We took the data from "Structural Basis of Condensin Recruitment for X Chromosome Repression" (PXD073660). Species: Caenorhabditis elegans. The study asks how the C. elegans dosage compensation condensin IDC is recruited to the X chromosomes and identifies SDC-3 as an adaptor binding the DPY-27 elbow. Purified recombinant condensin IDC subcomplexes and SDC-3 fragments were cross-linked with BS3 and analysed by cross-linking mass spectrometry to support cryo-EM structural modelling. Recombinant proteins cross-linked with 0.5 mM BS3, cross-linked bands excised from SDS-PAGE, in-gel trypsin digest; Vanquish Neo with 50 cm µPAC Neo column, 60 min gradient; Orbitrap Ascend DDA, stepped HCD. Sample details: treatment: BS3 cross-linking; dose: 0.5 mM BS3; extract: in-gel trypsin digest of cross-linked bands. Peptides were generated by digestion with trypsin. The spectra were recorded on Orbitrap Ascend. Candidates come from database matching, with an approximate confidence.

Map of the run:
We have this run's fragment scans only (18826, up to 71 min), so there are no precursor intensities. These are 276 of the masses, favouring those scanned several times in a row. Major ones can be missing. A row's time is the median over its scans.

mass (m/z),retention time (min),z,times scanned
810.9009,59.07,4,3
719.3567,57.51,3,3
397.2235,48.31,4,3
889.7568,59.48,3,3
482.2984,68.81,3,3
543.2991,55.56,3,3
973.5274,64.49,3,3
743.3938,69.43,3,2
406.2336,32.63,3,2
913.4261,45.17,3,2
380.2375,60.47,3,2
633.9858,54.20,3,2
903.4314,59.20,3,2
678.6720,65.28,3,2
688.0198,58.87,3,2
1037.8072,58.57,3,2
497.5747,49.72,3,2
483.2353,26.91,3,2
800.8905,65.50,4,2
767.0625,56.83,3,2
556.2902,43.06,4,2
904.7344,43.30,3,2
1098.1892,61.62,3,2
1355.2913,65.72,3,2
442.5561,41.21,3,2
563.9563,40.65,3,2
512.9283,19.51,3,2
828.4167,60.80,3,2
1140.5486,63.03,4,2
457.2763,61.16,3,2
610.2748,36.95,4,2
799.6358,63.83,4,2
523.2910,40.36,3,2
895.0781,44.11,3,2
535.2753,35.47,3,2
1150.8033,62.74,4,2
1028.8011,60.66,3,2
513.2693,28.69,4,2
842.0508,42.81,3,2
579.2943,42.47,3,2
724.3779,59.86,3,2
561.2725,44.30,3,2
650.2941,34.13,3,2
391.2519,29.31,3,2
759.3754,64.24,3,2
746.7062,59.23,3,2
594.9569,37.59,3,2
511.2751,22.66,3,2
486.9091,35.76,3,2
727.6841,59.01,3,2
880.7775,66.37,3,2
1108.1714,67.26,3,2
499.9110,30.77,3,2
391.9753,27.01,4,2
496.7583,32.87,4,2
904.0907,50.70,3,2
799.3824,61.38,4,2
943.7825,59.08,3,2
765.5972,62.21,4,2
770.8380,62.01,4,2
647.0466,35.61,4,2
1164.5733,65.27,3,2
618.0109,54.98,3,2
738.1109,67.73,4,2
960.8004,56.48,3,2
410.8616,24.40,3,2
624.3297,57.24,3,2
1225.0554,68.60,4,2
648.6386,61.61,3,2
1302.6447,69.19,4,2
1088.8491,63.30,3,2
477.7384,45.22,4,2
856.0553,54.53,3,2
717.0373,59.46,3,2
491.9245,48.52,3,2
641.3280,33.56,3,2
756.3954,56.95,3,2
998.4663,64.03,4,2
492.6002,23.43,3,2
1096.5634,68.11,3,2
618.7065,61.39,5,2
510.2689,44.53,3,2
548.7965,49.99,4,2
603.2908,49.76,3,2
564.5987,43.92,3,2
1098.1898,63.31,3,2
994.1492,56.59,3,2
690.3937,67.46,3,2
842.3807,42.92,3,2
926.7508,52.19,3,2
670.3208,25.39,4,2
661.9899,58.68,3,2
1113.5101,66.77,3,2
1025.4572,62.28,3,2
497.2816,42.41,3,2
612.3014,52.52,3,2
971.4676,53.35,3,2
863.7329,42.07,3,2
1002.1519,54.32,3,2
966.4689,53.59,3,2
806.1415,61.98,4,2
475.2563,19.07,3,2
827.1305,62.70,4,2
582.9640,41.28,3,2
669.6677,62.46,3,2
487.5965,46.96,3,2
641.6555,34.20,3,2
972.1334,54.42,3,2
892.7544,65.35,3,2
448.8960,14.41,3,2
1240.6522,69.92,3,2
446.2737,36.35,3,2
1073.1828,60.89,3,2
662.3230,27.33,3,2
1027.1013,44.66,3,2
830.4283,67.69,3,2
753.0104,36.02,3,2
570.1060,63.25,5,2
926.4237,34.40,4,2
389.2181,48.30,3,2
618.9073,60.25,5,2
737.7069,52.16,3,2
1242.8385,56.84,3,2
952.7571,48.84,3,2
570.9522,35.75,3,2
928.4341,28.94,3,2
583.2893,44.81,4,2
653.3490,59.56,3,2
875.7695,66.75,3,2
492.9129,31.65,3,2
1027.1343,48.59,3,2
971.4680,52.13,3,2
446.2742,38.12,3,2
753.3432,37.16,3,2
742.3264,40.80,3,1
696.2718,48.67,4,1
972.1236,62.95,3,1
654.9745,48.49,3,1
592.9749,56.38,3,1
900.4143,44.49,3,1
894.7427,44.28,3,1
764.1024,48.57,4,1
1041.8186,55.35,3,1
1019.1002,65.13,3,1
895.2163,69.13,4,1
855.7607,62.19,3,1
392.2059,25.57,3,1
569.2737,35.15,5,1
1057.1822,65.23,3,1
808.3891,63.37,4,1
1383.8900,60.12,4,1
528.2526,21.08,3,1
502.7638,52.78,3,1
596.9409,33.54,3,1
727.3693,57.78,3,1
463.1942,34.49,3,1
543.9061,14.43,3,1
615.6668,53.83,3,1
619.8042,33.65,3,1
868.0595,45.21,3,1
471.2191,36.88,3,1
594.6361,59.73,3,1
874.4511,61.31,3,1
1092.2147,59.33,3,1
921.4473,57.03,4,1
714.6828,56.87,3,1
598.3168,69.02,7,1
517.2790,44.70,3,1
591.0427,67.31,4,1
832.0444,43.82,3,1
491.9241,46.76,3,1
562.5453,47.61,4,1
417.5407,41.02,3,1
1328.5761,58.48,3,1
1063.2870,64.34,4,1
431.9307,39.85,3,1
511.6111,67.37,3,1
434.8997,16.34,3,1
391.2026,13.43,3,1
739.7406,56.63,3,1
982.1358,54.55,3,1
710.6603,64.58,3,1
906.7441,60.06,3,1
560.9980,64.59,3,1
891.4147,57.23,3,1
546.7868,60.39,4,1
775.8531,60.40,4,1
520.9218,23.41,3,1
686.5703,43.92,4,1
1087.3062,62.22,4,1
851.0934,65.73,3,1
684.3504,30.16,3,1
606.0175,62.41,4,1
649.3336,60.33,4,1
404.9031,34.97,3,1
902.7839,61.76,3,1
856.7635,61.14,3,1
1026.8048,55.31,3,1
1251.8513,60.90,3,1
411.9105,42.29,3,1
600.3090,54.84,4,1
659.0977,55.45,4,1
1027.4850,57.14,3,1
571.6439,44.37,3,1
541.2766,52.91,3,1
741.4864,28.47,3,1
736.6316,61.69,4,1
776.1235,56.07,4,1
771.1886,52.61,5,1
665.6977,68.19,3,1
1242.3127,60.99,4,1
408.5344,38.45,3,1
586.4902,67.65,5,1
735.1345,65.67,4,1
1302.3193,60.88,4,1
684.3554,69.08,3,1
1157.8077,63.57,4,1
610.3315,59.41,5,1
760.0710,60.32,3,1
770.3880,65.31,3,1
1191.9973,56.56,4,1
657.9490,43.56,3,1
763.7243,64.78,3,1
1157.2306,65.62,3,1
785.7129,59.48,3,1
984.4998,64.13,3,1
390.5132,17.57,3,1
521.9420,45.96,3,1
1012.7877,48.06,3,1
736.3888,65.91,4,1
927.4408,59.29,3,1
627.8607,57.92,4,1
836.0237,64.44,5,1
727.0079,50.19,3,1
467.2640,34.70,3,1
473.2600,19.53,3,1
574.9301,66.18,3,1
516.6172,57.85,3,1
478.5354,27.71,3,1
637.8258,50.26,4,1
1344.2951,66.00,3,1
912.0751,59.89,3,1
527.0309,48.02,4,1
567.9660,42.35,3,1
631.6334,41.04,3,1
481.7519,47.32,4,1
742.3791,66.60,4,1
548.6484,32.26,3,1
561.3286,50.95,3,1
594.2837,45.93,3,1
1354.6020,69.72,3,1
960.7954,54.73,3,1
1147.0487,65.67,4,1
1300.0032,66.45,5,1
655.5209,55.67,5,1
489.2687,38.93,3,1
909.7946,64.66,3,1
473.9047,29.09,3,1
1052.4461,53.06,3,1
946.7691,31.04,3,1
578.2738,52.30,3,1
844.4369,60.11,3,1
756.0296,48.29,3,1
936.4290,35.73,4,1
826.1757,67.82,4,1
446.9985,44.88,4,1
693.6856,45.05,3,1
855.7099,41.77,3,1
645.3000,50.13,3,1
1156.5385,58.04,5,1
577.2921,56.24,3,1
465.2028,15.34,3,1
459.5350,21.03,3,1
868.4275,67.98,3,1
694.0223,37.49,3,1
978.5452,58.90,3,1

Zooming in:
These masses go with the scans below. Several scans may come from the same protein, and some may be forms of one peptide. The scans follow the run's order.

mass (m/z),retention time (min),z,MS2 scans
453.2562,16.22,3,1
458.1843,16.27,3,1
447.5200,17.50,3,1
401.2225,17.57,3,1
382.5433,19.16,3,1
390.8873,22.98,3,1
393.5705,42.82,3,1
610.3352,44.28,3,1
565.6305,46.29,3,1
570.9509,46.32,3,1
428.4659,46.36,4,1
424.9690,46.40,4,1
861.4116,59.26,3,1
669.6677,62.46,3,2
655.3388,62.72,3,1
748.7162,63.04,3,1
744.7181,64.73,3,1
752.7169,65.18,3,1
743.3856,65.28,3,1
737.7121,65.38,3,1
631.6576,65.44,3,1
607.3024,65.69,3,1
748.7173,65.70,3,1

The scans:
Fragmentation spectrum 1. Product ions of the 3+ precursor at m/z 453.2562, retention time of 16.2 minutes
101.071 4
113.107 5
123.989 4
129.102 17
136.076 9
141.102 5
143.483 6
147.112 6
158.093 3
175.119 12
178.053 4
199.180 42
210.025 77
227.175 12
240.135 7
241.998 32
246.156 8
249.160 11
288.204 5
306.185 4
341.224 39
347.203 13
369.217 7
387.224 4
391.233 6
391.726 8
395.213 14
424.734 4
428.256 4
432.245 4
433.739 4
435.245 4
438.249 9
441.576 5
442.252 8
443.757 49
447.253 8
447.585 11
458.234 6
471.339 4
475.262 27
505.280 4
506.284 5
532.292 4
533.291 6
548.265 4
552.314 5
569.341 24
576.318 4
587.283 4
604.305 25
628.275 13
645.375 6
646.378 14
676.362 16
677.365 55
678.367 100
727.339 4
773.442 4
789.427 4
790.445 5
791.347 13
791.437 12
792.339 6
Shortlist:
#1 RALLDK(+57.02)EQTAR 0.90
From: Condensin complex subunit capg-1 (capg-1, G5EFJ4)
Assignments: imm. Q 101.071; y(1)-NH3 158.093; y(1) 175.119; y(2) 246.156; y(3) 347.203; b(6)-NH3 2+ 369.217; y(6) 2+ 395.213; b(7)-NH3 2+ 433.739; b(7) 2+ 442.252; p-H2O 3+ 447.253; p-NH3 3+ 447.585; y(4)-NH3 458.234; y(4) 475.262; b(8) 2+ 506.284; b(5)-NH3 552.314; b(5) 569.341; y(5)-NH3 587.283; y(5) 604.305; y(6) 789.427

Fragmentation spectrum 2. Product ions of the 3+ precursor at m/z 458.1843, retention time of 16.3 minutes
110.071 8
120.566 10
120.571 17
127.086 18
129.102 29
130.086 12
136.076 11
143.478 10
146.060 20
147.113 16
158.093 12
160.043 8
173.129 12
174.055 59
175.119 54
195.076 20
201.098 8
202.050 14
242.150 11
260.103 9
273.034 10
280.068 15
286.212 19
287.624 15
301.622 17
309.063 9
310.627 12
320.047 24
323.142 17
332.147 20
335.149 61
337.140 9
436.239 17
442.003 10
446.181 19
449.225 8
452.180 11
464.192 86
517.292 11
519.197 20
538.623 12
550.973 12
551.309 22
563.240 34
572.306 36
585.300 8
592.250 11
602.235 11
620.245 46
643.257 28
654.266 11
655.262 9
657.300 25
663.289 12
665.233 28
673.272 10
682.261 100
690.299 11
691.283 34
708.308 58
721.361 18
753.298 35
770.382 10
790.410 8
Shortlist:
#1 SC(+57.02)RDTAW(+31.99)EC(+57.02)R 0.90
From: Condensin complex subunit capg-1 (capg-1, G5EFJ4)
Assignments: y(1)-NH3 158.093; y(1) 175.119; b(4) 2+ 260.103; b(5)-H2O 2+ 301.622; b(5) 2+ 310.627; y(2) 335.149; b(6)-H2O 2+ 337.140; y(3)-H2O 446.181; p-H2O 3+ 452.180; y(3) 464.192; b(4) 519.197; y(8) 2+ 563.240; a(5) 592.250; b(5)-H2O 602.235; b(5) 620.245; y(9) 2+ 643.257; a(6) 663.289; y(4)-NH3 665.233; b(6)-H2O 673.272; y(4) 682.261; b(6) 691.283; y(5) 753.298

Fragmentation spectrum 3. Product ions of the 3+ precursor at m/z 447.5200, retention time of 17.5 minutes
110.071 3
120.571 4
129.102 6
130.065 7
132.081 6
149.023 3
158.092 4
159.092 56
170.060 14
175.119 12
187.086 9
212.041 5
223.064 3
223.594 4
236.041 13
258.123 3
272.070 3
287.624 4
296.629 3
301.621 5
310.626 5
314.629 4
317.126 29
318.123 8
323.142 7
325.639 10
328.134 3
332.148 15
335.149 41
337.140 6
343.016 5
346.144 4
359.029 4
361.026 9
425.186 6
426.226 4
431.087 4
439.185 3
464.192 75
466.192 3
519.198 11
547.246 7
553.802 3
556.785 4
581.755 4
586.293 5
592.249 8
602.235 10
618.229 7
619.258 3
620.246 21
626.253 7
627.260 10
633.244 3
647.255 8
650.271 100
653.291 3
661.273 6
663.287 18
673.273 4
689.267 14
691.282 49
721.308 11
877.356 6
Compared with scan 2, the neutral mass is about 31.99 Da lighter. The peaks in common include scan 2's b(4), b(5), b(5) 2+, b(6), y(1), y(2) and y(3). Shifted by that mass, divided by the ion's charge: scan 2's y(4) to 650.271, y(5) to 721.308, y(8) 2+ to 547.246, y(9) 2+ to 627.260.
Shortlist:
#1 SC(+57.02)RDTAWEC(+57.02)R 0.99
From: Condensin complex subunit capg-1 (capg-1, G5EFJ4)
Assignments: y(1)-NH3 158.092; imm. W 159.092; y(1) 175.119; y(3)-H2O 2+ 223.594; AW internal 258.123; b(5)-H2O 2+ 301.621; b(5) 2+ 310.626; y(4)-NH3 2+ 317.126; y(2)-NH3 318.123; y(4) 2+ 325.639; y(2) 335.149; b(6)-H2O 2+ 337.140; b(6) 2+ 346.144; b(7) 2+ 439.185; y(3) 464.192; b(4) 519.198; y(8) 2+ 547.246; a(5) 592.249; b(5)-H2O 602.235; b(5) 620.246; y(9) 2+ 627.260; y(4)-NH3 633.244; y(4) 650.271; a(6) 663.287; b(6)-H2O 673.273; b(6) 691.282; y(5) 721.308; b(7) 877.356

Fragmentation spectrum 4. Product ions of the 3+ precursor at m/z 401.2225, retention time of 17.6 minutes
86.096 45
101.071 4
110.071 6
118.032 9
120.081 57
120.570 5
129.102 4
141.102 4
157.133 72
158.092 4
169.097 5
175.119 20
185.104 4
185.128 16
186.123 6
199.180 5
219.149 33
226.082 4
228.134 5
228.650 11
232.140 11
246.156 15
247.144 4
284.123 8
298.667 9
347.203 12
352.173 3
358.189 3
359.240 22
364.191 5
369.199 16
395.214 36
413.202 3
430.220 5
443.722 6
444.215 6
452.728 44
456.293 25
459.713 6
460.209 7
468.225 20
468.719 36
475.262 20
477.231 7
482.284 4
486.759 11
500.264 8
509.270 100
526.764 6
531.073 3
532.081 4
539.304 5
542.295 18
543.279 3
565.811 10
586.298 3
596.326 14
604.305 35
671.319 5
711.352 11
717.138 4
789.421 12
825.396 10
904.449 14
Against scan 1, this peptide measures about 156.10 Da lighter. Shared peaks include scan 1's y(1), y(2), y(3), y(4), y(5), y(6) and y(6) 2+.
Shortlist:
#1 ALLDK(+57.02)EQTAR 0.75
From: Condensin complex subunit capg-1 (capg-1, G5EFJ4), if the peptide is right
Assignments: imm. L/I 86.096; imm. Q 101.071; a(2) 157.133; y(1)-NH3 158.092; y(1) 175.119; b(2) 185.128; y(2) 246.156; y(3) 347.203; y(6) 2+ 395.214; y(7)-H2O 2+ 443.722; y(7)-NH3 2+ 444.215; y(7) 2+ 452.728; y(4) 475.262; y(8)-H2O 2+ 500.264; y(8) 2+ 509.270; LDK(+57.02)E internal 543.279; y(9) 2+ 565.811; y(5)-H2O 586.298; y(5) 604.305; y(6) 789.421; y(7) 904.449

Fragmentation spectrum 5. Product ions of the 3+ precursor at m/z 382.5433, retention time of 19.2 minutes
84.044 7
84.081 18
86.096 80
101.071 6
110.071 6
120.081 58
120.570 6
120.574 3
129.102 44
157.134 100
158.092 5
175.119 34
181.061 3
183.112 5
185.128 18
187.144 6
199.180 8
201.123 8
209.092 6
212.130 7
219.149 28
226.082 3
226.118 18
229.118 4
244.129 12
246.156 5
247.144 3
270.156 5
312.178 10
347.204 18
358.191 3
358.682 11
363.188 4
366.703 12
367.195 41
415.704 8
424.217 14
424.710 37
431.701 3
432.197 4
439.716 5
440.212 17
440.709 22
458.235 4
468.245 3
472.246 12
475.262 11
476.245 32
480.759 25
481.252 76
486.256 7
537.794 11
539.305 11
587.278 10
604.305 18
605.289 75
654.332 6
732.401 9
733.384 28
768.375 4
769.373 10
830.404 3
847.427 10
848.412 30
Compared with scan 1, this peptide measures about 212.14 Da lighter. The peaks in common include scan 1's y(1), y(2) and y(3).
Shortlist:
#1 ALLDKEQ(+0.98)TAR 0.98
From: Condensin complex subunit capg-1 (capg-1, G5EFJ4)
Assignments: imm. E-H2O 84.044; imm. K-NH3 84.081; imm. L/I 86.096; a(2) 157.134; y(1)-NH3 158.092; y(1) 175.119; b(2) 185.128; LD-CO internal 201.123; LD internal 229.118; DK internal 244.129; y(2) 246.156; y(3) 347.204; y(6)-H2O 2+ 358.191; y(6)-NH3 2+ 358.682; y(6) 2+ 367.195; y(7)-H2O 2+ 415.704; y(7) 2+ 424.710; y(4)-H2O 458.235; y(8)-H2O 2+ 472.246; y(4) 476.245; y(8) 2+ 481.252; b(9) 2+ 486.256; y(9) 2+ 537.794; y(5)-H2O 587.278; y(5) 605.289; y(6) 733.384; y(7)-H2O 830.404; y(7) 848.412

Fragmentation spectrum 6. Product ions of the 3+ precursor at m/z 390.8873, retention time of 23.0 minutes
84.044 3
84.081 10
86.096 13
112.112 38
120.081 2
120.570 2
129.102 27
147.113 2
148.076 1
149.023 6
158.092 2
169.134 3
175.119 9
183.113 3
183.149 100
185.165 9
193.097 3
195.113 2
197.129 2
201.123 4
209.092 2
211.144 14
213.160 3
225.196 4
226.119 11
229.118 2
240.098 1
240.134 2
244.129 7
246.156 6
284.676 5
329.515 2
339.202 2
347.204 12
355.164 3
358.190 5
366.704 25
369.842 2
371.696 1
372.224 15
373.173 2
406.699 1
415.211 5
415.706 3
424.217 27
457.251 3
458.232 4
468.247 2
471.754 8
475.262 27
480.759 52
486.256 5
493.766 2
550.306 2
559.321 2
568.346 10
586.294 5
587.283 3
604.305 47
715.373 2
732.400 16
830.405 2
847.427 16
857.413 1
Relative to scan 5, the neutral mass is about 25.03 Da heavier. Recurring here: that scan's y(1), y(2) and y(3).
Shortlist:
#1 (+26.02)-ALLDKEQTAR 0.75
From: Condensin complex subunit capg-1 (capg-1, G5EFJ4), if the peptide is right
Assignments: imm. E-H2O 84.044; imm. K-NH3 84.081; imm. L/I 86.096; y(1)-NH3 158.092; y(1) 175.119; a(2) 183.149; LD-CO internal 201.123; b(2) 211.144; LD internal 229.118; DK internal 244.129; y(2) 246.156; y(3) 347.204; DKE-H2O internal 355.164; y(6)-NH3 2+ 358.190; y(6) 2+ 366.704; DKE internal 373.173; y(7)-H2O 2+ 415.211; y(7)-NH3 2+ 415.706; y(7) 2+ 424.217; y(4)-H2O 457.251; y(4)-NH3 458.232; y(8)-H2O 2+ 471.754; y(4) 475.262; y(8) 2+ 480.759; LDKE internal 486.256; y(5)-H2O 586.294; y(5)-NH3 587.283; y(5) 604.305; y(6)-NH3 715.373; y(6) 732.400; y(7)-NH3 830.405; y(7) 847.427

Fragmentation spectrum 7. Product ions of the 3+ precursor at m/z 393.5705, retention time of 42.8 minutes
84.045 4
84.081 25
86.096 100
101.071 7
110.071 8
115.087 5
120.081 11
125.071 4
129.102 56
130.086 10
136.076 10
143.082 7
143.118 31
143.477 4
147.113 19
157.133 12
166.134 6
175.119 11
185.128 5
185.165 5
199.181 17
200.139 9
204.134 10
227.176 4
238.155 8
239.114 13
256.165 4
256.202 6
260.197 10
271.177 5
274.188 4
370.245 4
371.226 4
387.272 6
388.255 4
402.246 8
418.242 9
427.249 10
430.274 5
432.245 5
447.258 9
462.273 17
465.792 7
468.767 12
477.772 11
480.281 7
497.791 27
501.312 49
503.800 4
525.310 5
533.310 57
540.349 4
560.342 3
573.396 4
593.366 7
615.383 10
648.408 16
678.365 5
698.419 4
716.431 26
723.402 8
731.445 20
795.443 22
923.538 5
Shortlist:
#1 IAAKM(+15.99)FLQLK 0.99
From: Condensin complex subunit capg-1 (capg-1, G5EFJ4)
Assignments: imm. Q-NH3 84.045; imm. K-NH3 84.081; imm. L/I 86.096; imm. Q 101.071; AA-CO internal 115.087; imm. F 120.081; y(1)-H2O 129.102; y(1)-NH3 130.086; AA internal 143.082; y(1) 147.113; a(2) 157.133; b(2) 185.128; AK internal 200.139; b(3)-H2O 238.155; b(3) 256.165; y(2) 260.197; AAK internal 271.177; y(3)-H2O 370.245; y(3)-NH3 371.226; y(3) 388.255; y(7)-CH4SO 2+ 430.274; y(7) 2+ 462.273; y(8)-CH4SO 2+ 465.792; y(8) 2+ 497.791; y(9)-CH4SO 2+ 501.312; y(9) 2+ 533.310; y(5) 648.408; b(6) 678.365; y(6)-CH4SO 731.445; y(6) 795.443; y(7) 923.538

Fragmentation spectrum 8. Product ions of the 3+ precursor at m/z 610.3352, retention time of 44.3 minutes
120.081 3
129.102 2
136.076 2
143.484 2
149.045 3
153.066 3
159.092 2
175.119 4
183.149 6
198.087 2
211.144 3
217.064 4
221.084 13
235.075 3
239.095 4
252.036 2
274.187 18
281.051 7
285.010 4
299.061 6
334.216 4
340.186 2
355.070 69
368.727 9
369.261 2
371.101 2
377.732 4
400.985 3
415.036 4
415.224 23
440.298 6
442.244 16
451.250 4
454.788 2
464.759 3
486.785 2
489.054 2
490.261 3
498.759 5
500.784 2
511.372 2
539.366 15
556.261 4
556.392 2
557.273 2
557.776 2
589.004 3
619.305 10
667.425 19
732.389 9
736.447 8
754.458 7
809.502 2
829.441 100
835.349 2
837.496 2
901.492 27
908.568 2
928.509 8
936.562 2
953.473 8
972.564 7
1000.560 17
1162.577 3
Shortlist:
#1 RLVAVQSM(+15.99)VPLETDVR 0.99
From: Condensin complex subunit capg-1 (capg-1, G5EFJ4)
Assignments: y(1) 175.119; PL-CO internal 183.149; PL internal 211.144; SM(+15.99)-H2O internal 217.064; SM(+15.99) internal 235.075; y(2) 274.187; b(6) 2+ 334.216; PLE internal 340.186; b(7)-H2O 2+ 368.727; b(3) 369.261; b(7) 2+ 377.732; y(7) 2+ 415.224; b(4) 440.298; b(8)-H2O 2+ 442.244; b(8) 2+ 451.250; y(8) 2+ 464.759; y(4) 490.261; b(9) 2+ 500.784; a(5) 511.372; b(5) 539.366; PLETD internal 556.261; p-CH4SO 3+ 589.004; y(5) 619.305; b(6) 667.425; y(6) 732.389; b(7)-H2O 736.447; b(7) 754.458; y(7) 829.441; b(8)-CH4SO 837.496; b(8) 901.492; y(8) 928.509; b(9)-CH4SO 936.562; a(9) 972.564; b(9) 1000.560; y(10) 1162.577

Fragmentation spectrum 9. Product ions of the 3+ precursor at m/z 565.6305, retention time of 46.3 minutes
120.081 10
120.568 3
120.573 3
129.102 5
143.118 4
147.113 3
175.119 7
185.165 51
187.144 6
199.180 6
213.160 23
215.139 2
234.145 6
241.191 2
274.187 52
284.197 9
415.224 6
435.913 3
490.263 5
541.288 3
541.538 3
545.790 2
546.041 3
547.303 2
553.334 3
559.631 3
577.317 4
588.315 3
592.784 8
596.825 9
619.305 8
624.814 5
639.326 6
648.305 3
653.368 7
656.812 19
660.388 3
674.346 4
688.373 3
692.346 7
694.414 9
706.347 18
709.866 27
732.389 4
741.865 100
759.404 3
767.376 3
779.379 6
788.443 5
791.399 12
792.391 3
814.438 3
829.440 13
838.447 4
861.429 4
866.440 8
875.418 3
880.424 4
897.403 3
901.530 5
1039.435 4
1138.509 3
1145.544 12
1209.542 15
Shortlist: unidentified

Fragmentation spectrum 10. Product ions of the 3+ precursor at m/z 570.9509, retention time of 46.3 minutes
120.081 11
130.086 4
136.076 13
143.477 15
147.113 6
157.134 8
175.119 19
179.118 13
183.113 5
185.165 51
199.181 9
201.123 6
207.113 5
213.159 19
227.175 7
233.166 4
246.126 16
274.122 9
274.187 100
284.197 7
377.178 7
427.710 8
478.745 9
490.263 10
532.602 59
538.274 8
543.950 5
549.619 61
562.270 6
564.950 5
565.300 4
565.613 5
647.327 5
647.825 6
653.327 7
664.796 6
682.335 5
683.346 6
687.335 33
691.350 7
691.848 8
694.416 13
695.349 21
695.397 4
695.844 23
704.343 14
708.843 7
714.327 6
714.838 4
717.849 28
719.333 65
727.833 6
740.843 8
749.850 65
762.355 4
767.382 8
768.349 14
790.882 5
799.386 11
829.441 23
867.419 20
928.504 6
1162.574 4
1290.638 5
Shortlist: unassigned

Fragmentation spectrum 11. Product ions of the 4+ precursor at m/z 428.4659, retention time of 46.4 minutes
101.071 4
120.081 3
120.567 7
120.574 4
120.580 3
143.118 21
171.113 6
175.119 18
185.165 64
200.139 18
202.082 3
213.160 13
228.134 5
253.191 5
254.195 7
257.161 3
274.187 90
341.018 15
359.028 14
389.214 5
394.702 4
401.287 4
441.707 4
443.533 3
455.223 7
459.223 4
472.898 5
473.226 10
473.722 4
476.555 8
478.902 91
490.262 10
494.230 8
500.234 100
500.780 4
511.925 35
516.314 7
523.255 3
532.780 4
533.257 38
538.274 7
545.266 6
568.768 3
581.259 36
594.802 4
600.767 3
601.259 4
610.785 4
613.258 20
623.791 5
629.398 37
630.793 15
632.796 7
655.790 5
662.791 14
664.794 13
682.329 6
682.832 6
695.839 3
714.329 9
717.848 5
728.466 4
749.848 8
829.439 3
Shortlist: unassigned

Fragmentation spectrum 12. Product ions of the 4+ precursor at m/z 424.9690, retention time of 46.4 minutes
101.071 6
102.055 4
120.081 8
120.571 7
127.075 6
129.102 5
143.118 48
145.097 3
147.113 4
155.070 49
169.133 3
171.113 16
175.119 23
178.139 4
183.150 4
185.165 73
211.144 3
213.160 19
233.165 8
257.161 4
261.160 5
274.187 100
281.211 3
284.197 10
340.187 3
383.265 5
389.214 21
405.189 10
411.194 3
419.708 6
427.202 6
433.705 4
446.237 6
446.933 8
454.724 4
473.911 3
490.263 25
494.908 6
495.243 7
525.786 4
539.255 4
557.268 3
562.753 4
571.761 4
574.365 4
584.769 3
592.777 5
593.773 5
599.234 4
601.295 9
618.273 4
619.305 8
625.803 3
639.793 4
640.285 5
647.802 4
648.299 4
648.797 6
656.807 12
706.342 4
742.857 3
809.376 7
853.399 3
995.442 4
Compared with scan 8, the neutral mass is about 132.14 Da lighter. Shared peaks include scan 8's y(1), y(2) and y(4).
Shortlist:
#1 LVAVQSM(+15.99)VPLETDVR and an aluminium ion in place of three protons (+23.958 Da), position not fixed by the fragments 0.90
From: Condensin complex subunit capg-1 (capg-1, G5EFJ4)
Assignments: imm. Q 101.071; VA-CO internal 143.118; VA internal 171.113; y(1) 175.119; PL-CO internal 183.150; a(2) 185.165; PL internal 211.144; b(2) 213.160; y(2)-NH3 257.161; y(2) 274.187; b(3) 284.197; b(4) 383.265; y(3) 389.214; y(7) 2+ 427.202; y(4) 490.263; y(10)-H2O 2+ 584.769; y(10) 2+ 593.773; y(11)-H2O 2+ 648.797; y(13) 2+ 742.857; y(7) 853.399

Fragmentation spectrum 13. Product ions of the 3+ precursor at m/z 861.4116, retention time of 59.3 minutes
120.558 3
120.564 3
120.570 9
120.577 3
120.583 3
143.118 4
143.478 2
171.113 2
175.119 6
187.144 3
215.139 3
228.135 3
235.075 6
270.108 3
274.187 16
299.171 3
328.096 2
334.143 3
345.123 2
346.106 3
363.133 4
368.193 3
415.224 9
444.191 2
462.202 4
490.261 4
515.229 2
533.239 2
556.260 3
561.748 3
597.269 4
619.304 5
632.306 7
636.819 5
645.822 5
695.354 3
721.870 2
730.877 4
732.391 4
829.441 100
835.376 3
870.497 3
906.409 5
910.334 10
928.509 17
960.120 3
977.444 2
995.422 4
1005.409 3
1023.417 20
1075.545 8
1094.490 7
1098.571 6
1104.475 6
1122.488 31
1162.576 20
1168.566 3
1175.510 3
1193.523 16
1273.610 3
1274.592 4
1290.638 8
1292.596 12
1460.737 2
Relative to scan 8, this peptide measures about 753.23 Da heavier. Recurring here: scan 8's y(2), y(4), y(5), y(6), y(7), y(7) 2+, y(8) and y(10). Shifted by that mass: that scan's b(3) to 1122.488 (b(9) here), b(4) to 1193.523 (b(10) here), b(5) to 1292.596 (b(11) here).
Shortlist:
#1 DTAWEC(+47.98)RLVAVQSM(+15.99)VPLETDVR 0.85
From: Condensin complex subunit capg-1 (capg-1, G5EFJ4)
Assignments: VA-CO internal 143.118; VA internal 171.113; y(1) 175.119; VQ internal 228.135; SM(+15.99) internal 235.075; b(3)-H2O 270.108; y(2) 274.187; AVQ internal 299.171; SM(+15.99)V internal 334.143; QSM(+15.99)-H2O internal 345.123; QSM(+15.99) internal 363.133; y(7) 2+ 415.224; VQSM(+15.99) internal 462.202; y(4) 490.261; PLETD internal 556.260; b(9) 2+ 561.748; b(10) 2+ 597.269; y(5) 619.304; y(11)-H2O 2+ 636.819; y(11) 2+ 645.822; y(12) 2+ 695.354; y(13)-H2O 2+ 721.870; y(13) 2+ 730.877; y(6) 732.391; y(7) 829.441; b(7) 910.334; y(8) 928.509; a(8) 995.422; b(8)-H2O 1005.409; b(8) 1023.417; y(9) 1075.545; a(9) 1094.490; b(9)-H2O 1104.475; b(9) 1122.488; y(10) 1162.576; b(10)-H2O 1175.510; b(10) 1193.523; y(11)-NH3 1273.610; b(11)-H2O 1274.592; y(11) 1290.638; b(11) 1292.596; y(13) 1460.737

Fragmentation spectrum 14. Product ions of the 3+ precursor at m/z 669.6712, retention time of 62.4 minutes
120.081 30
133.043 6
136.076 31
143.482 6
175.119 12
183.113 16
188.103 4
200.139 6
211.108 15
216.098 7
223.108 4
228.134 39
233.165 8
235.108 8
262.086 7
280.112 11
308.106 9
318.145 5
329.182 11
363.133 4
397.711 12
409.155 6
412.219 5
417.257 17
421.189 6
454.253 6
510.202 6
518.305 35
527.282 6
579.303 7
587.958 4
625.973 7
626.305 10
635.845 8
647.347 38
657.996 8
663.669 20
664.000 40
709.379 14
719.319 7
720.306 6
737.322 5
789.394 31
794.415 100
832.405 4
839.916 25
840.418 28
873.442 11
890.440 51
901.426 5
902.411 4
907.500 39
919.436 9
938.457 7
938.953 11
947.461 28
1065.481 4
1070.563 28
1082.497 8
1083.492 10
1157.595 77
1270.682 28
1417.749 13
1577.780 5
Shortlist:
#1 INTTC(+57.02)FISYIFETGK(+57.02)R 0.75
From: Condensin complex subunit capg-1 (capg-1, G5EFJ4), if the peptide is right
Assignments: imm. F 120.081; imm. C(cam) 133.043; imm. Y 136.076; y(1) 175.119; NT-CO internal 188.103; a(2) 200.139; b(2)-NH3 211.108; NT internal 216.098; b(2) 228.134; TC(+57.02) internal 262.086; C(+57.02)F-CO internal 280.112; C(+57.02)F internal 308.106; b(3) 329.182; TTC(+57.02) internal 363.133; y(6) 2+ 397.711; TC(+57.02)F internal 409.155; b(4)-H2O 412.219; y(3) 417.257; C(+57.02)FI internal 421.189; y(7) 2+ 454.253; TTC(+57.02)F internal 510.202; y(4) 518.305; y(9) 2+ 579.303; y(10) 2+ 635.845; y(5) 647.347; p-H2O 3+ 663.669; p-NH3 3+ 664.000; y(11) 2+ 709.379; b(6)-H2O 719.319; b(6)-NH3 720.306; b(6) 737.322; y(12) 2+ 789.394; y(6) 794.415; b(7)-H2O 832.405; y(13) 2+ 839.916; y(13) 2+ iso1 840.418; y(14) 2+ 890.440; y(7) 907.500; b(8)-H2O 919.436; y(15)-H2O 2+ 938.457; y(15)-NH3 2+ 938.953; y(15) 2+ 947.461; y(8) 1070.563; b(9)-H2O 1082.497; b(9)-NH3 1083.492; y(9) 1157.595; y(10) 1270.682; y(11) 1417.749; y(12) 1577.780

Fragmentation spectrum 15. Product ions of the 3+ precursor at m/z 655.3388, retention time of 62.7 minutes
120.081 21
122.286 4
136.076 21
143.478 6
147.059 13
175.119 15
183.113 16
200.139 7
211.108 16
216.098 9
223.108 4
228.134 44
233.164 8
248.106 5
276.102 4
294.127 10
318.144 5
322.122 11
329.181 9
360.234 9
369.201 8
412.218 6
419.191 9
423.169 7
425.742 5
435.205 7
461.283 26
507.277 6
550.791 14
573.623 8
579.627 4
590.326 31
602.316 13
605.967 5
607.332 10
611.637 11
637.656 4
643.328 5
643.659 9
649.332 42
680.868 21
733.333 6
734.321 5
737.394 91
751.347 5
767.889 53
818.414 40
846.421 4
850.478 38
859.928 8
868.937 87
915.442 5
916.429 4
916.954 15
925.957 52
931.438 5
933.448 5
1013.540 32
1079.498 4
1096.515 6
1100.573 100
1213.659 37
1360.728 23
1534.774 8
Shortlist:
#1 INTTC(+71.04)FISYIFETGKR 0.90
From: Condensin complex subunit capg-1 (capg-1, G5EFJ4)
Assignments: imm. F 120.081; imm. Y 136.076; y(1) 175.119; a(2) 200.139; b(2)-NH3 211.108; NT internal 216.098; b(2) 228.134; TC(+71.04)-CO internal 248.106; TC(+71.04) internal 276.102; C(+71.04)F-CO internal 294.127; C(+71.04)F internal 322.122; b(3) 329.181; y(3) 360.234; y(6) 2+ 369.201; b(4)-H2O 412.218; TC(+71.04)F internal 423.169; y(7) 2+ 425.742; C(+71.04)FI internal 435.205; y(4) 461.283; y(8) 2+ 507.277; y(9) 2+ 550.791; y(14) 3+ 579.627; y(5) 590.326; y(10) 2+ 607.332; p-H2O 3+ 649.332; y(11) 2+ 680.868; b(6)-H2O 733.333; b(6)-NH3 734.321; y(6) 737.394; b(6) 751.347; y(12) 2+ 767.889; y(13) 2+ 818.414; b(7)-H2O 846.421; y(7) 850.478; y(14)-H2O 2+ 859.928; y(14) 2+ 868.937; y(15)-H2O 2+ 916.954; y(15) 2+ 925.957; b(8)-H2O 933.448; y(8) 1013.540; b(9)-H2O 1096.515; y(9) 1100.573; y(10) 1213.659; y(11) 1360.728; y(12) 1534.774

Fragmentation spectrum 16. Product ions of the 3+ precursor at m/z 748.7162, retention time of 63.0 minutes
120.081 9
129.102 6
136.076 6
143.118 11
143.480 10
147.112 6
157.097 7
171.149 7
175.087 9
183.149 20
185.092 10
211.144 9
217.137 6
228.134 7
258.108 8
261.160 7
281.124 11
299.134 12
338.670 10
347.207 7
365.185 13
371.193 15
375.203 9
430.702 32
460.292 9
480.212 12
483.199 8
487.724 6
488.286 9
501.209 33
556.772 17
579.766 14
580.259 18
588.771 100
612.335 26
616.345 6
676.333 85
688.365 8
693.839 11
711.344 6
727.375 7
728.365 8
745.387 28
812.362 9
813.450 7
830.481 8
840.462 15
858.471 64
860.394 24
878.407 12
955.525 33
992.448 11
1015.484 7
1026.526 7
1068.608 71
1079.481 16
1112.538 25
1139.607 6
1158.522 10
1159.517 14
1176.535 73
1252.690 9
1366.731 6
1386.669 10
Shortlist:
#1 GLGFLQEIPIPSNW(+15.99)PVDAM(+15.99)K 0.90
From: Condensin complex subunit capg-1 (capg-1, G5EFJ4)
Assignments: imm. F 120.081; y(1)-H2O 129.102; a(2) 143.118; y(1) 147.112; PS-CO internal 157.097; IP-CO internal 183.149; PS internal 185.092; IP internal 211.144; b(3) 228.134; QE internal 258.108; FL internal 261.160; PSN-H2O internal 281.124; PSN internal 299.134; y(6) 2+ 338.670; a(4) 347.207; y(3) 365.185; LQE internal 371.193; b(4) 375.203; y(7)-H2O 2+ 430.702; a(5) 460.292; y(4) 480.212; y(8)-H2O 2+ 487.724; b(5) 488.286; PSNW(+15.99) internal 501.209; y(10)-CH4SO 2+ 556.772; y(10)-H2O 2+ 579.766; y(10)-NH3 2+ 580.259; y(10) 2+ 588.771; y(6)-CH4SO 612.335; b(6) 616.345; y(6) 676.333; y(12) 2+ 693.839; PIPSNW(+15.99) internal 711.344; b(7)-H2O 727.375; b(7)-NH3 728.365; b(7) 745.387; a(8) 830.481; b(8)-H2O 840.462; b(8) 858.471; y(7)-H2O 860.394; y(7) 878.407; b(9) 955.525; y(8) 992.448; y(9)-CH4SO 1015.484; b(10) 1068.608; y(9) 1079.481; y(10)-CH4SO 1112.538; y(10)-H2O 1158.522; y(10)-NH3 1159.517; y(10) 1176.535; b(12) 1252.690; b(13) 1366.731; y(12) 1386.669

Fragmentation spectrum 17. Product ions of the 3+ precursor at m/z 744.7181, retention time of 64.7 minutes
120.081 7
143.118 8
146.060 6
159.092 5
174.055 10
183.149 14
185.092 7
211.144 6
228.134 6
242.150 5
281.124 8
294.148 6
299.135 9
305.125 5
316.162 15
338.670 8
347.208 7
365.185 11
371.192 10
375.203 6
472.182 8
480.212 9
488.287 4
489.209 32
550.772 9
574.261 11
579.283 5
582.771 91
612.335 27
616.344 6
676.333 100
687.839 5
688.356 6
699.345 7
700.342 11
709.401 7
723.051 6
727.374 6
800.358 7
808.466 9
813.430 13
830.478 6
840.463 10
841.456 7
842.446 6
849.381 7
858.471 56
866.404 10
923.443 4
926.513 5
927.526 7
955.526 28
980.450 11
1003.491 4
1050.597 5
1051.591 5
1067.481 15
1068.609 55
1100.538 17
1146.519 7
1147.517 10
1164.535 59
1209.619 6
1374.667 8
Compared with scan 16, this peptide measures about 11.99 Da lighter. Recurring here: that scan's b(6), b(8), b(9), b(10), y(3), y(4), y(6) and y(6) 2+. Moved by the same mass, divided by the ion's charge: scan 16's y(7) to 866.404, y(8) to 980.450, y(9) to 1067.481, y(10) to 1164.535, y(10) 2+ to 582.771.
Shortlist:
#1 GLGFLQEIPIPSNW(+3.99)PVDAM(+15.99)K 0.90
From: Condensin complex subunit capg-1 (capg-1, G5EFJ4)
Assignments: imm. F 120.081; a(2) 143.118; imm. W 159.092; IP-CO internal 183.149; PS internal 185.092; IP internal 211.144; b(3) 228.134; LQ internal 242.150; PSN-H2O internal 281.124; y(2) 294.148; PSN internal 299.135; NW(+3.99) internal 305.125; y(6) 2+ 338.670; a(4) 347.208; y(3) 365.185; LQE internal 371.192; b(4) 375.203; y(4) 480.212; b(5) 488.287; PSNW(+3.99) internal 489.209; y(10)-CH4SO 2+ 550.772; y(10)-NH3 2+ 574.261; y(5) 579.283; y(10) 2+ 582.771; y(6)-CH4SO 612.335; b(6) 616.344; y(6) 676.333; y(12) 2+ 687.839; PIPSNW(+3.99) internal 699.345; b(7)-H2O 727.374; a(8) 830.478; b(8)-H2O 840.463; y(7)-NH3 849.381; b(8) 858.471; y(7) 866.404; a(9) 927.526; b(9) 955.526; y(8) 980.450; b(10)-H2O 1050.597; b(10)-NH3 1051.591; y(9) 1067.481; b(10) 1068.609; y(10)-CH4SO 1100.538; y(10)-H2O 1146.519; y(10)-NH3 1147.517; y(10) 1164.535; y(12) 1374.667

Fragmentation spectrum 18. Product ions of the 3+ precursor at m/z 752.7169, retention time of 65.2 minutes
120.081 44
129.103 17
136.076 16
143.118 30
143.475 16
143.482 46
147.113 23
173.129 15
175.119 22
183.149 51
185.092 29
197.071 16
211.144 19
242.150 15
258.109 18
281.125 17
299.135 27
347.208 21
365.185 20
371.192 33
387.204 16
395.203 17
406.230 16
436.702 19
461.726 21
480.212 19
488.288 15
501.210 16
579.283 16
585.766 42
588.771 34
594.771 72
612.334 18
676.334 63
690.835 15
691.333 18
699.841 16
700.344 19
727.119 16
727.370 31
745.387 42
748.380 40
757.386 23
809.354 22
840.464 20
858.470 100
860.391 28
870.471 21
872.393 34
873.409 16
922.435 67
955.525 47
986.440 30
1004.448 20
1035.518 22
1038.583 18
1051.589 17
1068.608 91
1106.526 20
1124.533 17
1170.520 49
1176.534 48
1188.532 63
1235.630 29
Against scan 16, this peptide measures about 12.00 Da heavier. Recurring here: scan 16's b(7), b(8), b(9), b(10), y(1), y(3), y(4) and y(6). Moved by the same mass, divided by the ion's charge: that scan's y(10) to 1188.532, y(10) 2+ to 594.771, y(12) 2+ to 699.841.
Shortlist:
#1 GLGFLQEIPIPS(+27.99)NWPVDAM(+15.99)K 0.55
From: Condensin complex subunit capg-1 (capg-1, G5EFJ4), if the peptide is right
Assignments: imm. F 120.081; y(1)-H2O 129.103; a(2) 143.118; y(1) 147.113; IP-CO internal 183.149; IP internal 211.144; LQ internal 242.150; QE internal 258.109; y(3) 365.185; LQE internal 371.192; y(4) 480.212; b(5) 488.288; y(5) 579.283; y(10)-H2O 2+ 585.766; y(10) 2+ 594.771; y(6)-CH4SO 612.334; y(6) 676.334; y(12)-H2O 2+ 690.835; y(12)-NH3 2+ 691.333; y(12) 2+ 699.841; y(12) 2+ iso1 700.344; b(7) 745.387; b(8)-H2O 840.464; b(8) 858.470; b(9) 955.525; b(10)-NH3 1051.589; b(10) 1068.608; y(10)-CH4SO 1124.533; y(10)-H2O 1170.520; y(10) 1188.532

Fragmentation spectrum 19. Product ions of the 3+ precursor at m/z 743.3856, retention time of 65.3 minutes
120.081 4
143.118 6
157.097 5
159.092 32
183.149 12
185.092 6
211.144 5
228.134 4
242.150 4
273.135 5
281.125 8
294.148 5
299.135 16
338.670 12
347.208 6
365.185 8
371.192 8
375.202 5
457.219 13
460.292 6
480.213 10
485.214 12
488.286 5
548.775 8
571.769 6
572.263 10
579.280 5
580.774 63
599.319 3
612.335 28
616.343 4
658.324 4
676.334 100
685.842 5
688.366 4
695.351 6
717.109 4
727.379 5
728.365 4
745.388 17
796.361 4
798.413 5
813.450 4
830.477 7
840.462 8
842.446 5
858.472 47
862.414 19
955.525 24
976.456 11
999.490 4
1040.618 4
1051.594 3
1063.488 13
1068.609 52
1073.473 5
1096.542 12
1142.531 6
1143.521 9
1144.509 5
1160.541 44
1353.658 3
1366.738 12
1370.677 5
Against scan 16, this peptide measures about 15.99 Da lighter. The peaks in common include that scan's b(8), b(9), b(10), b(13), y(3), y(4), y(6) and y(6) 2+. Moved by the same mass, divided by the ion's charge: that scan's y(7) to 862.414, y(8) to 976.456, y(9) to 1063.488, y(10) to 1160.541, y(10) 2+ to 580.774.
Shortlist:
#1 GLGFLQEIPIPSNWPVDAM(+15.99)K 0.99
From: Condensin complex subunit capg-1 (capg-1, G5EFJ4)
Assignments: imm. F 120.081; a(2) 143.118; PS-CO internal 157.097; imm. W 159.092; IP-CO internal 183.149; PS internal 185.092; IP internal 211.144; b(3) 228.134; LQ internal 242.150; PSN-H2O internal 281.125; y(2) 294.148; PSN internal 299.135; y(6) 2+ 338.670; a(4) 347.208; y(3) 365.185; LQE internal 371.192; b(4) 375.202; a(5) 460.292; y(4) 480.213; PSNW internal 485.214; b(5) 488.286; y(10)-CH4SO 2+ 548.775; y(10)-H2O 2+ 571.769; y(10)-NH3 2+ 572.263; y(5) 579.280; y(10) 2+ 580.774; b(6)-NH3 599.319; y(6)-CH4SO 612.335; b(6) 616.343; y(6)-H2O 658.324; y(6) 676.334; y(12) 2+ 685.842; PIPSNW internal 695.351; b(7)-H2O 727.379; b(7)-NH3 728.365; b(7) 745.388; y(7)-CH4SO 798.413; a(8) 830.477; b(8)-H2O 840.462; b(8) 858.472; y(7) 862.414; b(9) 955.525; y(8) 976.456; y(9)-CH4SO 999.490; a(10) 1040.618; y(9) 1063.488; b(10) 1068.609; y(10)-CH4SO 1096.542; y(10)-H2O 1142.531; y(10)-NH3 1143.521; y(10) 1160.541; y(12)-NH3 1353.658; b(13) 1366.738; y(12) 1370.677

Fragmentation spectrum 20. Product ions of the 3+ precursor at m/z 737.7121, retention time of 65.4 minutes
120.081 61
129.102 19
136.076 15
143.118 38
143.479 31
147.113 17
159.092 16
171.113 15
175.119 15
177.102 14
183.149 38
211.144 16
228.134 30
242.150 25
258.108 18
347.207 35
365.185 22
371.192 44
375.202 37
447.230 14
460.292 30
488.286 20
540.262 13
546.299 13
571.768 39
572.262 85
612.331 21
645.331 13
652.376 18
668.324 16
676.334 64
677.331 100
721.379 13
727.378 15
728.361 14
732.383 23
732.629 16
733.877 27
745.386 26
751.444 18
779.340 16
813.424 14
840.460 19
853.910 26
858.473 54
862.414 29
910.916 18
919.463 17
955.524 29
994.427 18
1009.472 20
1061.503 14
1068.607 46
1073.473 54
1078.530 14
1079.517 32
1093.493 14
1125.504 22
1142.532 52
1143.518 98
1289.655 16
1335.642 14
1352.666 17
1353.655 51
Relative to scan 19, the neutral mass is about 17.02 Da lighter. Shared peaks include scan 19's b(5), b(7), b(8), b(9), b(10), y(3), y(6) and y(7). Shifted by that mass, divided by the ion's charge: that scan's y(10) to 1143.518, y(10) 2+ to 572.262, y(12) to 1353.655, y(12) 2+ to 677.331.
Shortlist:
#1 GLGFLQEIPIPSN(-17.03)WPVDAM(+15.99)K 0.70
From: Condensin complex subunit capg-1 (capg-1, G5EFJ4), if the peptide is right
Assignments: imm. F 120.081; y(1)-H2O 129.102; a(2) 143.118; y(1) 147.113; imm. W 159.092; b(2) 171.113; IP-CO internal 183.149; IP internal 211.144; b(3) 228.134; LQ internal 242.150; QE internal 258.108; a(4) 347.207; y(3) 365.185; LQE internal 371.192; b(4) 375.202; a(5) 460.292; b(5) 488.286; y(10)-CH4SO 2+ 540.262; y(10) 2+ 572.262; y(12)-CH4SO 2+ 645.331; y(12)-H2O 2+ 668.324; y(6) 676.334; y(12) 2+ 677.331; b(7)-H2O 727.378; b(7)-NH3 728.361; y(13) 2+ 733.877; b(7) 745.386; b(8)-H2O 840.460; y(15)-NH3 2+ 853.910; b(8) 858.473; y(7) 862.414; b(9) 955.524; b(10) 1068.607; y(10)-CH4SO 1079.517; y(10)-H2O 1125.504; y(10) 1143.518; y(12)-CH4SO 1289.655; y(12)-H2O 1335.642; y(12) 1353.655

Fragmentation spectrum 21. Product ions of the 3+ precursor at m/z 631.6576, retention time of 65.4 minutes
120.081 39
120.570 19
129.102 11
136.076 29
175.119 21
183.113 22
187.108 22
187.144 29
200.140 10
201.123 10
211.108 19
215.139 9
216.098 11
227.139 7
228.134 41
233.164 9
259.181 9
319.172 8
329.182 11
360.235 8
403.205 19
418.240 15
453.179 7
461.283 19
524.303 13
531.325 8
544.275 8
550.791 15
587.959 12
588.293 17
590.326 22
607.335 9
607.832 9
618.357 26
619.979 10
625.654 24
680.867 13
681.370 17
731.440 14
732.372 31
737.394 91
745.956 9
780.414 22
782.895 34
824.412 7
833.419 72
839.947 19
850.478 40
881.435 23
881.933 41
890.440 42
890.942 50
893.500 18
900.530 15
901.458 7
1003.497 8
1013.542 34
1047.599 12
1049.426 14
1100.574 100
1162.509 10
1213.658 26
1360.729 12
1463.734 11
Against scan 15, the neutral mass is about 71.04 Da lighter. The peaks in common include scan 15's y(7), y(8), y(9), y(9) 2+, y(10), y(10) 2+, y(11) and y(11) 2+. Moved by the same mass, divided by the ion's charge: scan 15's y(12) to 1463.734, y(12) 2+ to 732.372, y(13) 2+ to 782.895, y(14) 2+ to 833.419, y(15) 2+ to 890.440.
Shortlist:
#1 INTTCFISYIFETGKR 0.99
From: Condensin complex subunit capg-1 (capg-1, G5EFJ4)
Assignments: imm. F 120.081; imm. Y 136.076; y(1) 175.119; IS-H2O internal 183.113; a(2) 200.140; IS internal 201.123; b(2)-NH3 211.108; NT internal 216.098; b(2) 228.134; b(3) 329.182; y(3) 360.235; TTCF internal 453.179; y(4) 461.283; y(9) 2+ 550.791; y(5) 590.326; y(10) 2+ 607.335; y(10) 2+ iso1 607.832; p-H2O 3+ 625.654; y(11) 2+ 680.867; y(11) 2+ iso1 681.370; y(12) 2+ 732.372; y(6) 737.394; y(13) 2+ 782.895; y(14)-H2O 2+ 824.412; y(14) 2+ 833.419; y(7) 850.478; y(15)-H2O 2+ 881.435; y(15)-NH3 2+ 881.933; y(15) 2+ 890.440; y(15) 2+ iso1 890.942; y(8) 1013.542; y(9) 1100.574; y(10) 1213.658; y(11) 1360.729; y(12) 1463.734

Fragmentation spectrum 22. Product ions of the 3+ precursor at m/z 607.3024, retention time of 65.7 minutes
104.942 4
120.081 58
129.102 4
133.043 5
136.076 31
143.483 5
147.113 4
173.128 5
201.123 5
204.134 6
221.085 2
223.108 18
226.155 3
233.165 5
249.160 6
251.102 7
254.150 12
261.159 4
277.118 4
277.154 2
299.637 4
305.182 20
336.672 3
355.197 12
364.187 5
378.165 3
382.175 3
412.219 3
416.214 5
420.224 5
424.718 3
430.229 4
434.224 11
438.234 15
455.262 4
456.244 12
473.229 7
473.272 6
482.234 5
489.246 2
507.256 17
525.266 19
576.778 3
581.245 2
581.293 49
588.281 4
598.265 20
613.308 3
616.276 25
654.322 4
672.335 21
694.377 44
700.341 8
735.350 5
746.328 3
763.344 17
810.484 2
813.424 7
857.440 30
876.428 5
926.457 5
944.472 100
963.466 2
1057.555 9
Shortlist:
#1 (+26.02)-INTTC(+57.02)FISYIFETGK 0.90
From: Condensin complex subunit capg-1 (capg-1, G5EFJ4)
Assignments: imm. F 120.081; y(1)-H2O 129.102; imm. C(cam) 133.043; imm. Y 136.076; y(1) 147.113; IS-CO internal 173.128; IS internal 201.123; y(2) 204.134; SY-CO internal 223.108; a(2) 226.155; FI-CO internal 233.165; YI-CO internal 249.160; SY internal 251.102; b(2) 254.150; FI internal 261.159; FE internal 277.118; YI internal 277.154; y(3) 305.182; b(3) 355.197; ISY internal 364.187; FET internal 378.165; y(4)-H2O 416.214; y(4) 434.224; b(4)-H2O 438.234; b(4) 456.244; y(5) 581.293; a(5) 588.281; b(5)-H2O 598.265; b(5) 616.276; y(6) 694.377; a(6) 735.350; b(6) 763.344; y(7) 857.440; b(7) 876.428; y(8)-H2O 926.457; y(8) 944.472; b(8) 963.466; y(9) 1057.555

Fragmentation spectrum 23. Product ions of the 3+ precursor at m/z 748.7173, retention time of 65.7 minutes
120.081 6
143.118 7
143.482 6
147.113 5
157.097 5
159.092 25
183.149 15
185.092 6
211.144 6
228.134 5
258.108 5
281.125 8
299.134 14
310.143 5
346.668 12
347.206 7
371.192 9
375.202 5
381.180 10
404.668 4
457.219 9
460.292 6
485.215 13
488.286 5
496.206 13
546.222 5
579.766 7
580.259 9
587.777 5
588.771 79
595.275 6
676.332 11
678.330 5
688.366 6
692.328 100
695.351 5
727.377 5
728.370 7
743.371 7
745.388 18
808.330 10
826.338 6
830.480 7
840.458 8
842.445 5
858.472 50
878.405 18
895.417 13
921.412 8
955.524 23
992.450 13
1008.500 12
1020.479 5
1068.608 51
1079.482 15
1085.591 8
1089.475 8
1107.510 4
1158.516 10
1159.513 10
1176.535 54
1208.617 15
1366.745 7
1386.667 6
The same precursor as scan 16, but 3 min later. A modification may sit on another residue here, which would move the fragments between the two sites. Recurring here: that scan's b(13), y(1), y(7), y(8), y(9), y(10), y(10) 2+ and y(12).
Shortlist:
#1 GLGFLQEIPIPSNWPVDAM(+31.99)K 0.90
From: Condensin complex subunit capg-1 (capg-1, G5EFJ4)
Assignments: imm. F 120.081; a(2) 143.118; y(1) 147.113; PS-CO internal 157.097; imm. W 159.092; IP-CO internal 183.149; PS internal 185.092; IP internal 211.144; b(3) 228.134; QE internal 258.108; PSN-H2O internal 281.125; PSN internal 299.134; y(2) 310.143; y(6) 2+ 346.668; a(4) 347.206; LQE internal 371.192; b(4) 375.202; y(3) 381.180; a(5) 460.292; PSNW internal 485.215; b(5) 488.286; y(4) 496.206; PVDAM(+31.99) internal 546.222; y(10)-H2O 2+ 579.766; y(10)-NH3 2+ 580.259; y(10) 2+ 588.771; y(5) 595.275; y(6) 692.328; PIPSNW internal 695.351; b(7)-H2O 727.377; b(7) 745.388; a(8) 830.480; b(8)-H2O 840.458; b(8) 858.472; y(7) 878.405; b(9) 955.524; y(8) 992.450; b(10) 1068.608; y(9) 1079.482; y(10)-H2O 1158.516; y(10)-NH3 1159.513; y(10) 1176.535; b(13) 1366.745; y(12) 1386.667

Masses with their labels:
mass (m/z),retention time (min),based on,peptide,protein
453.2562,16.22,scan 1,RALLDK(+57.02)EQTAR,capg-1
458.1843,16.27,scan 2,SC(+57.02)RDTAW(+31.99)EC(+57.02)R,capg-1
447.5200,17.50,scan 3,SC(+57.02)RDTAWEC(+57.02)R,capg-1
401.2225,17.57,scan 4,ALLDK(+57.02)EQTAR (uncertain),"capg-1, if the peptide is right"
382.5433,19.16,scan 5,ALLDKEQ(+0.98)TAR,capg-1
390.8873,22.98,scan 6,(+26.02)-ALLDKEQTAR (uncertain),"capg-1, if the peptide is right"
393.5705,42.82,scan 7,IAAKM(+15.99)FLQLK,capg-1
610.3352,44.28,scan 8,RLVAVQSM(+15.99)VPLETDVR,capg-1
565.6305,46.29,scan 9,unlabelled,-
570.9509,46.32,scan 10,unlabelled,-
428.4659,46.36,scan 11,unlabelled,-
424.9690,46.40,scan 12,LVAVQSM(+15.99)VPLETDVR with an aluminium ion in place of three protons (+23.958 Da) (unlocalised),capg-1
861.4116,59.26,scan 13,DTAWEC(+47.98)RLVAVQSM(+15.99)VPLETDVR,capg-1
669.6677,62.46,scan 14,INTTC(+57.02)FISYIFETGK(+57.02)R (uncertain),"capg-1, if the peptide is right"
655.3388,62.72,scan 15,INTTC(+71.04)FISYIFETGKR,capg-1
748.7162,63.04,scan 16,GLGFLQEIPIPSNW(+15.99)PVDAM(+15.99)K,capg-1
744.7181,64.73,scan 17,GLGFLQEIPIPSNW(+3.99)PVDAM(+15.99)K,capg-1
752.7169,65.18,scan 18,GLGFLQEIPIPS(+27.99)NWPVDAM(+15.99)K (uncertain),"capg-1, if the peptide is right"
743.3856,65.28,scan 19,GLGFLQEIPIPSNWPVDAM(+15.99)K,capg-1
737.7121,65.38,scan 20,GLGFLQEIPIPSN(-17.03)WPVDAM(+15.99)K (uncertain),"capg-1, if the peptide is right"
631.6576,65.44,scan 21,INTTCFISYIFETGKR,capg-1
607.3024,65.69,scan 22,(+26.02)-INTTC(+57.02)FISYIFETGK,capg-1
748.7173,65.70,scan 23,GLGFLQEIPIPSNWPVDAM(+31.99)K,capg-1

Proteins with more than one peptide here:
- Scans 1, 2, 3, 5, 7, 8, 12, 13, 15, 16, 17, 19, 21, 22 and 23: 10 peptides of Condensin complex subunit capg-1 (capg-1, G5EFJ4). These scans cover residues 197-212, 227-247, 253-272 and 282-306 of its 1153 residues. Scans 4, 6, 14, 18 and 20 may belong here too.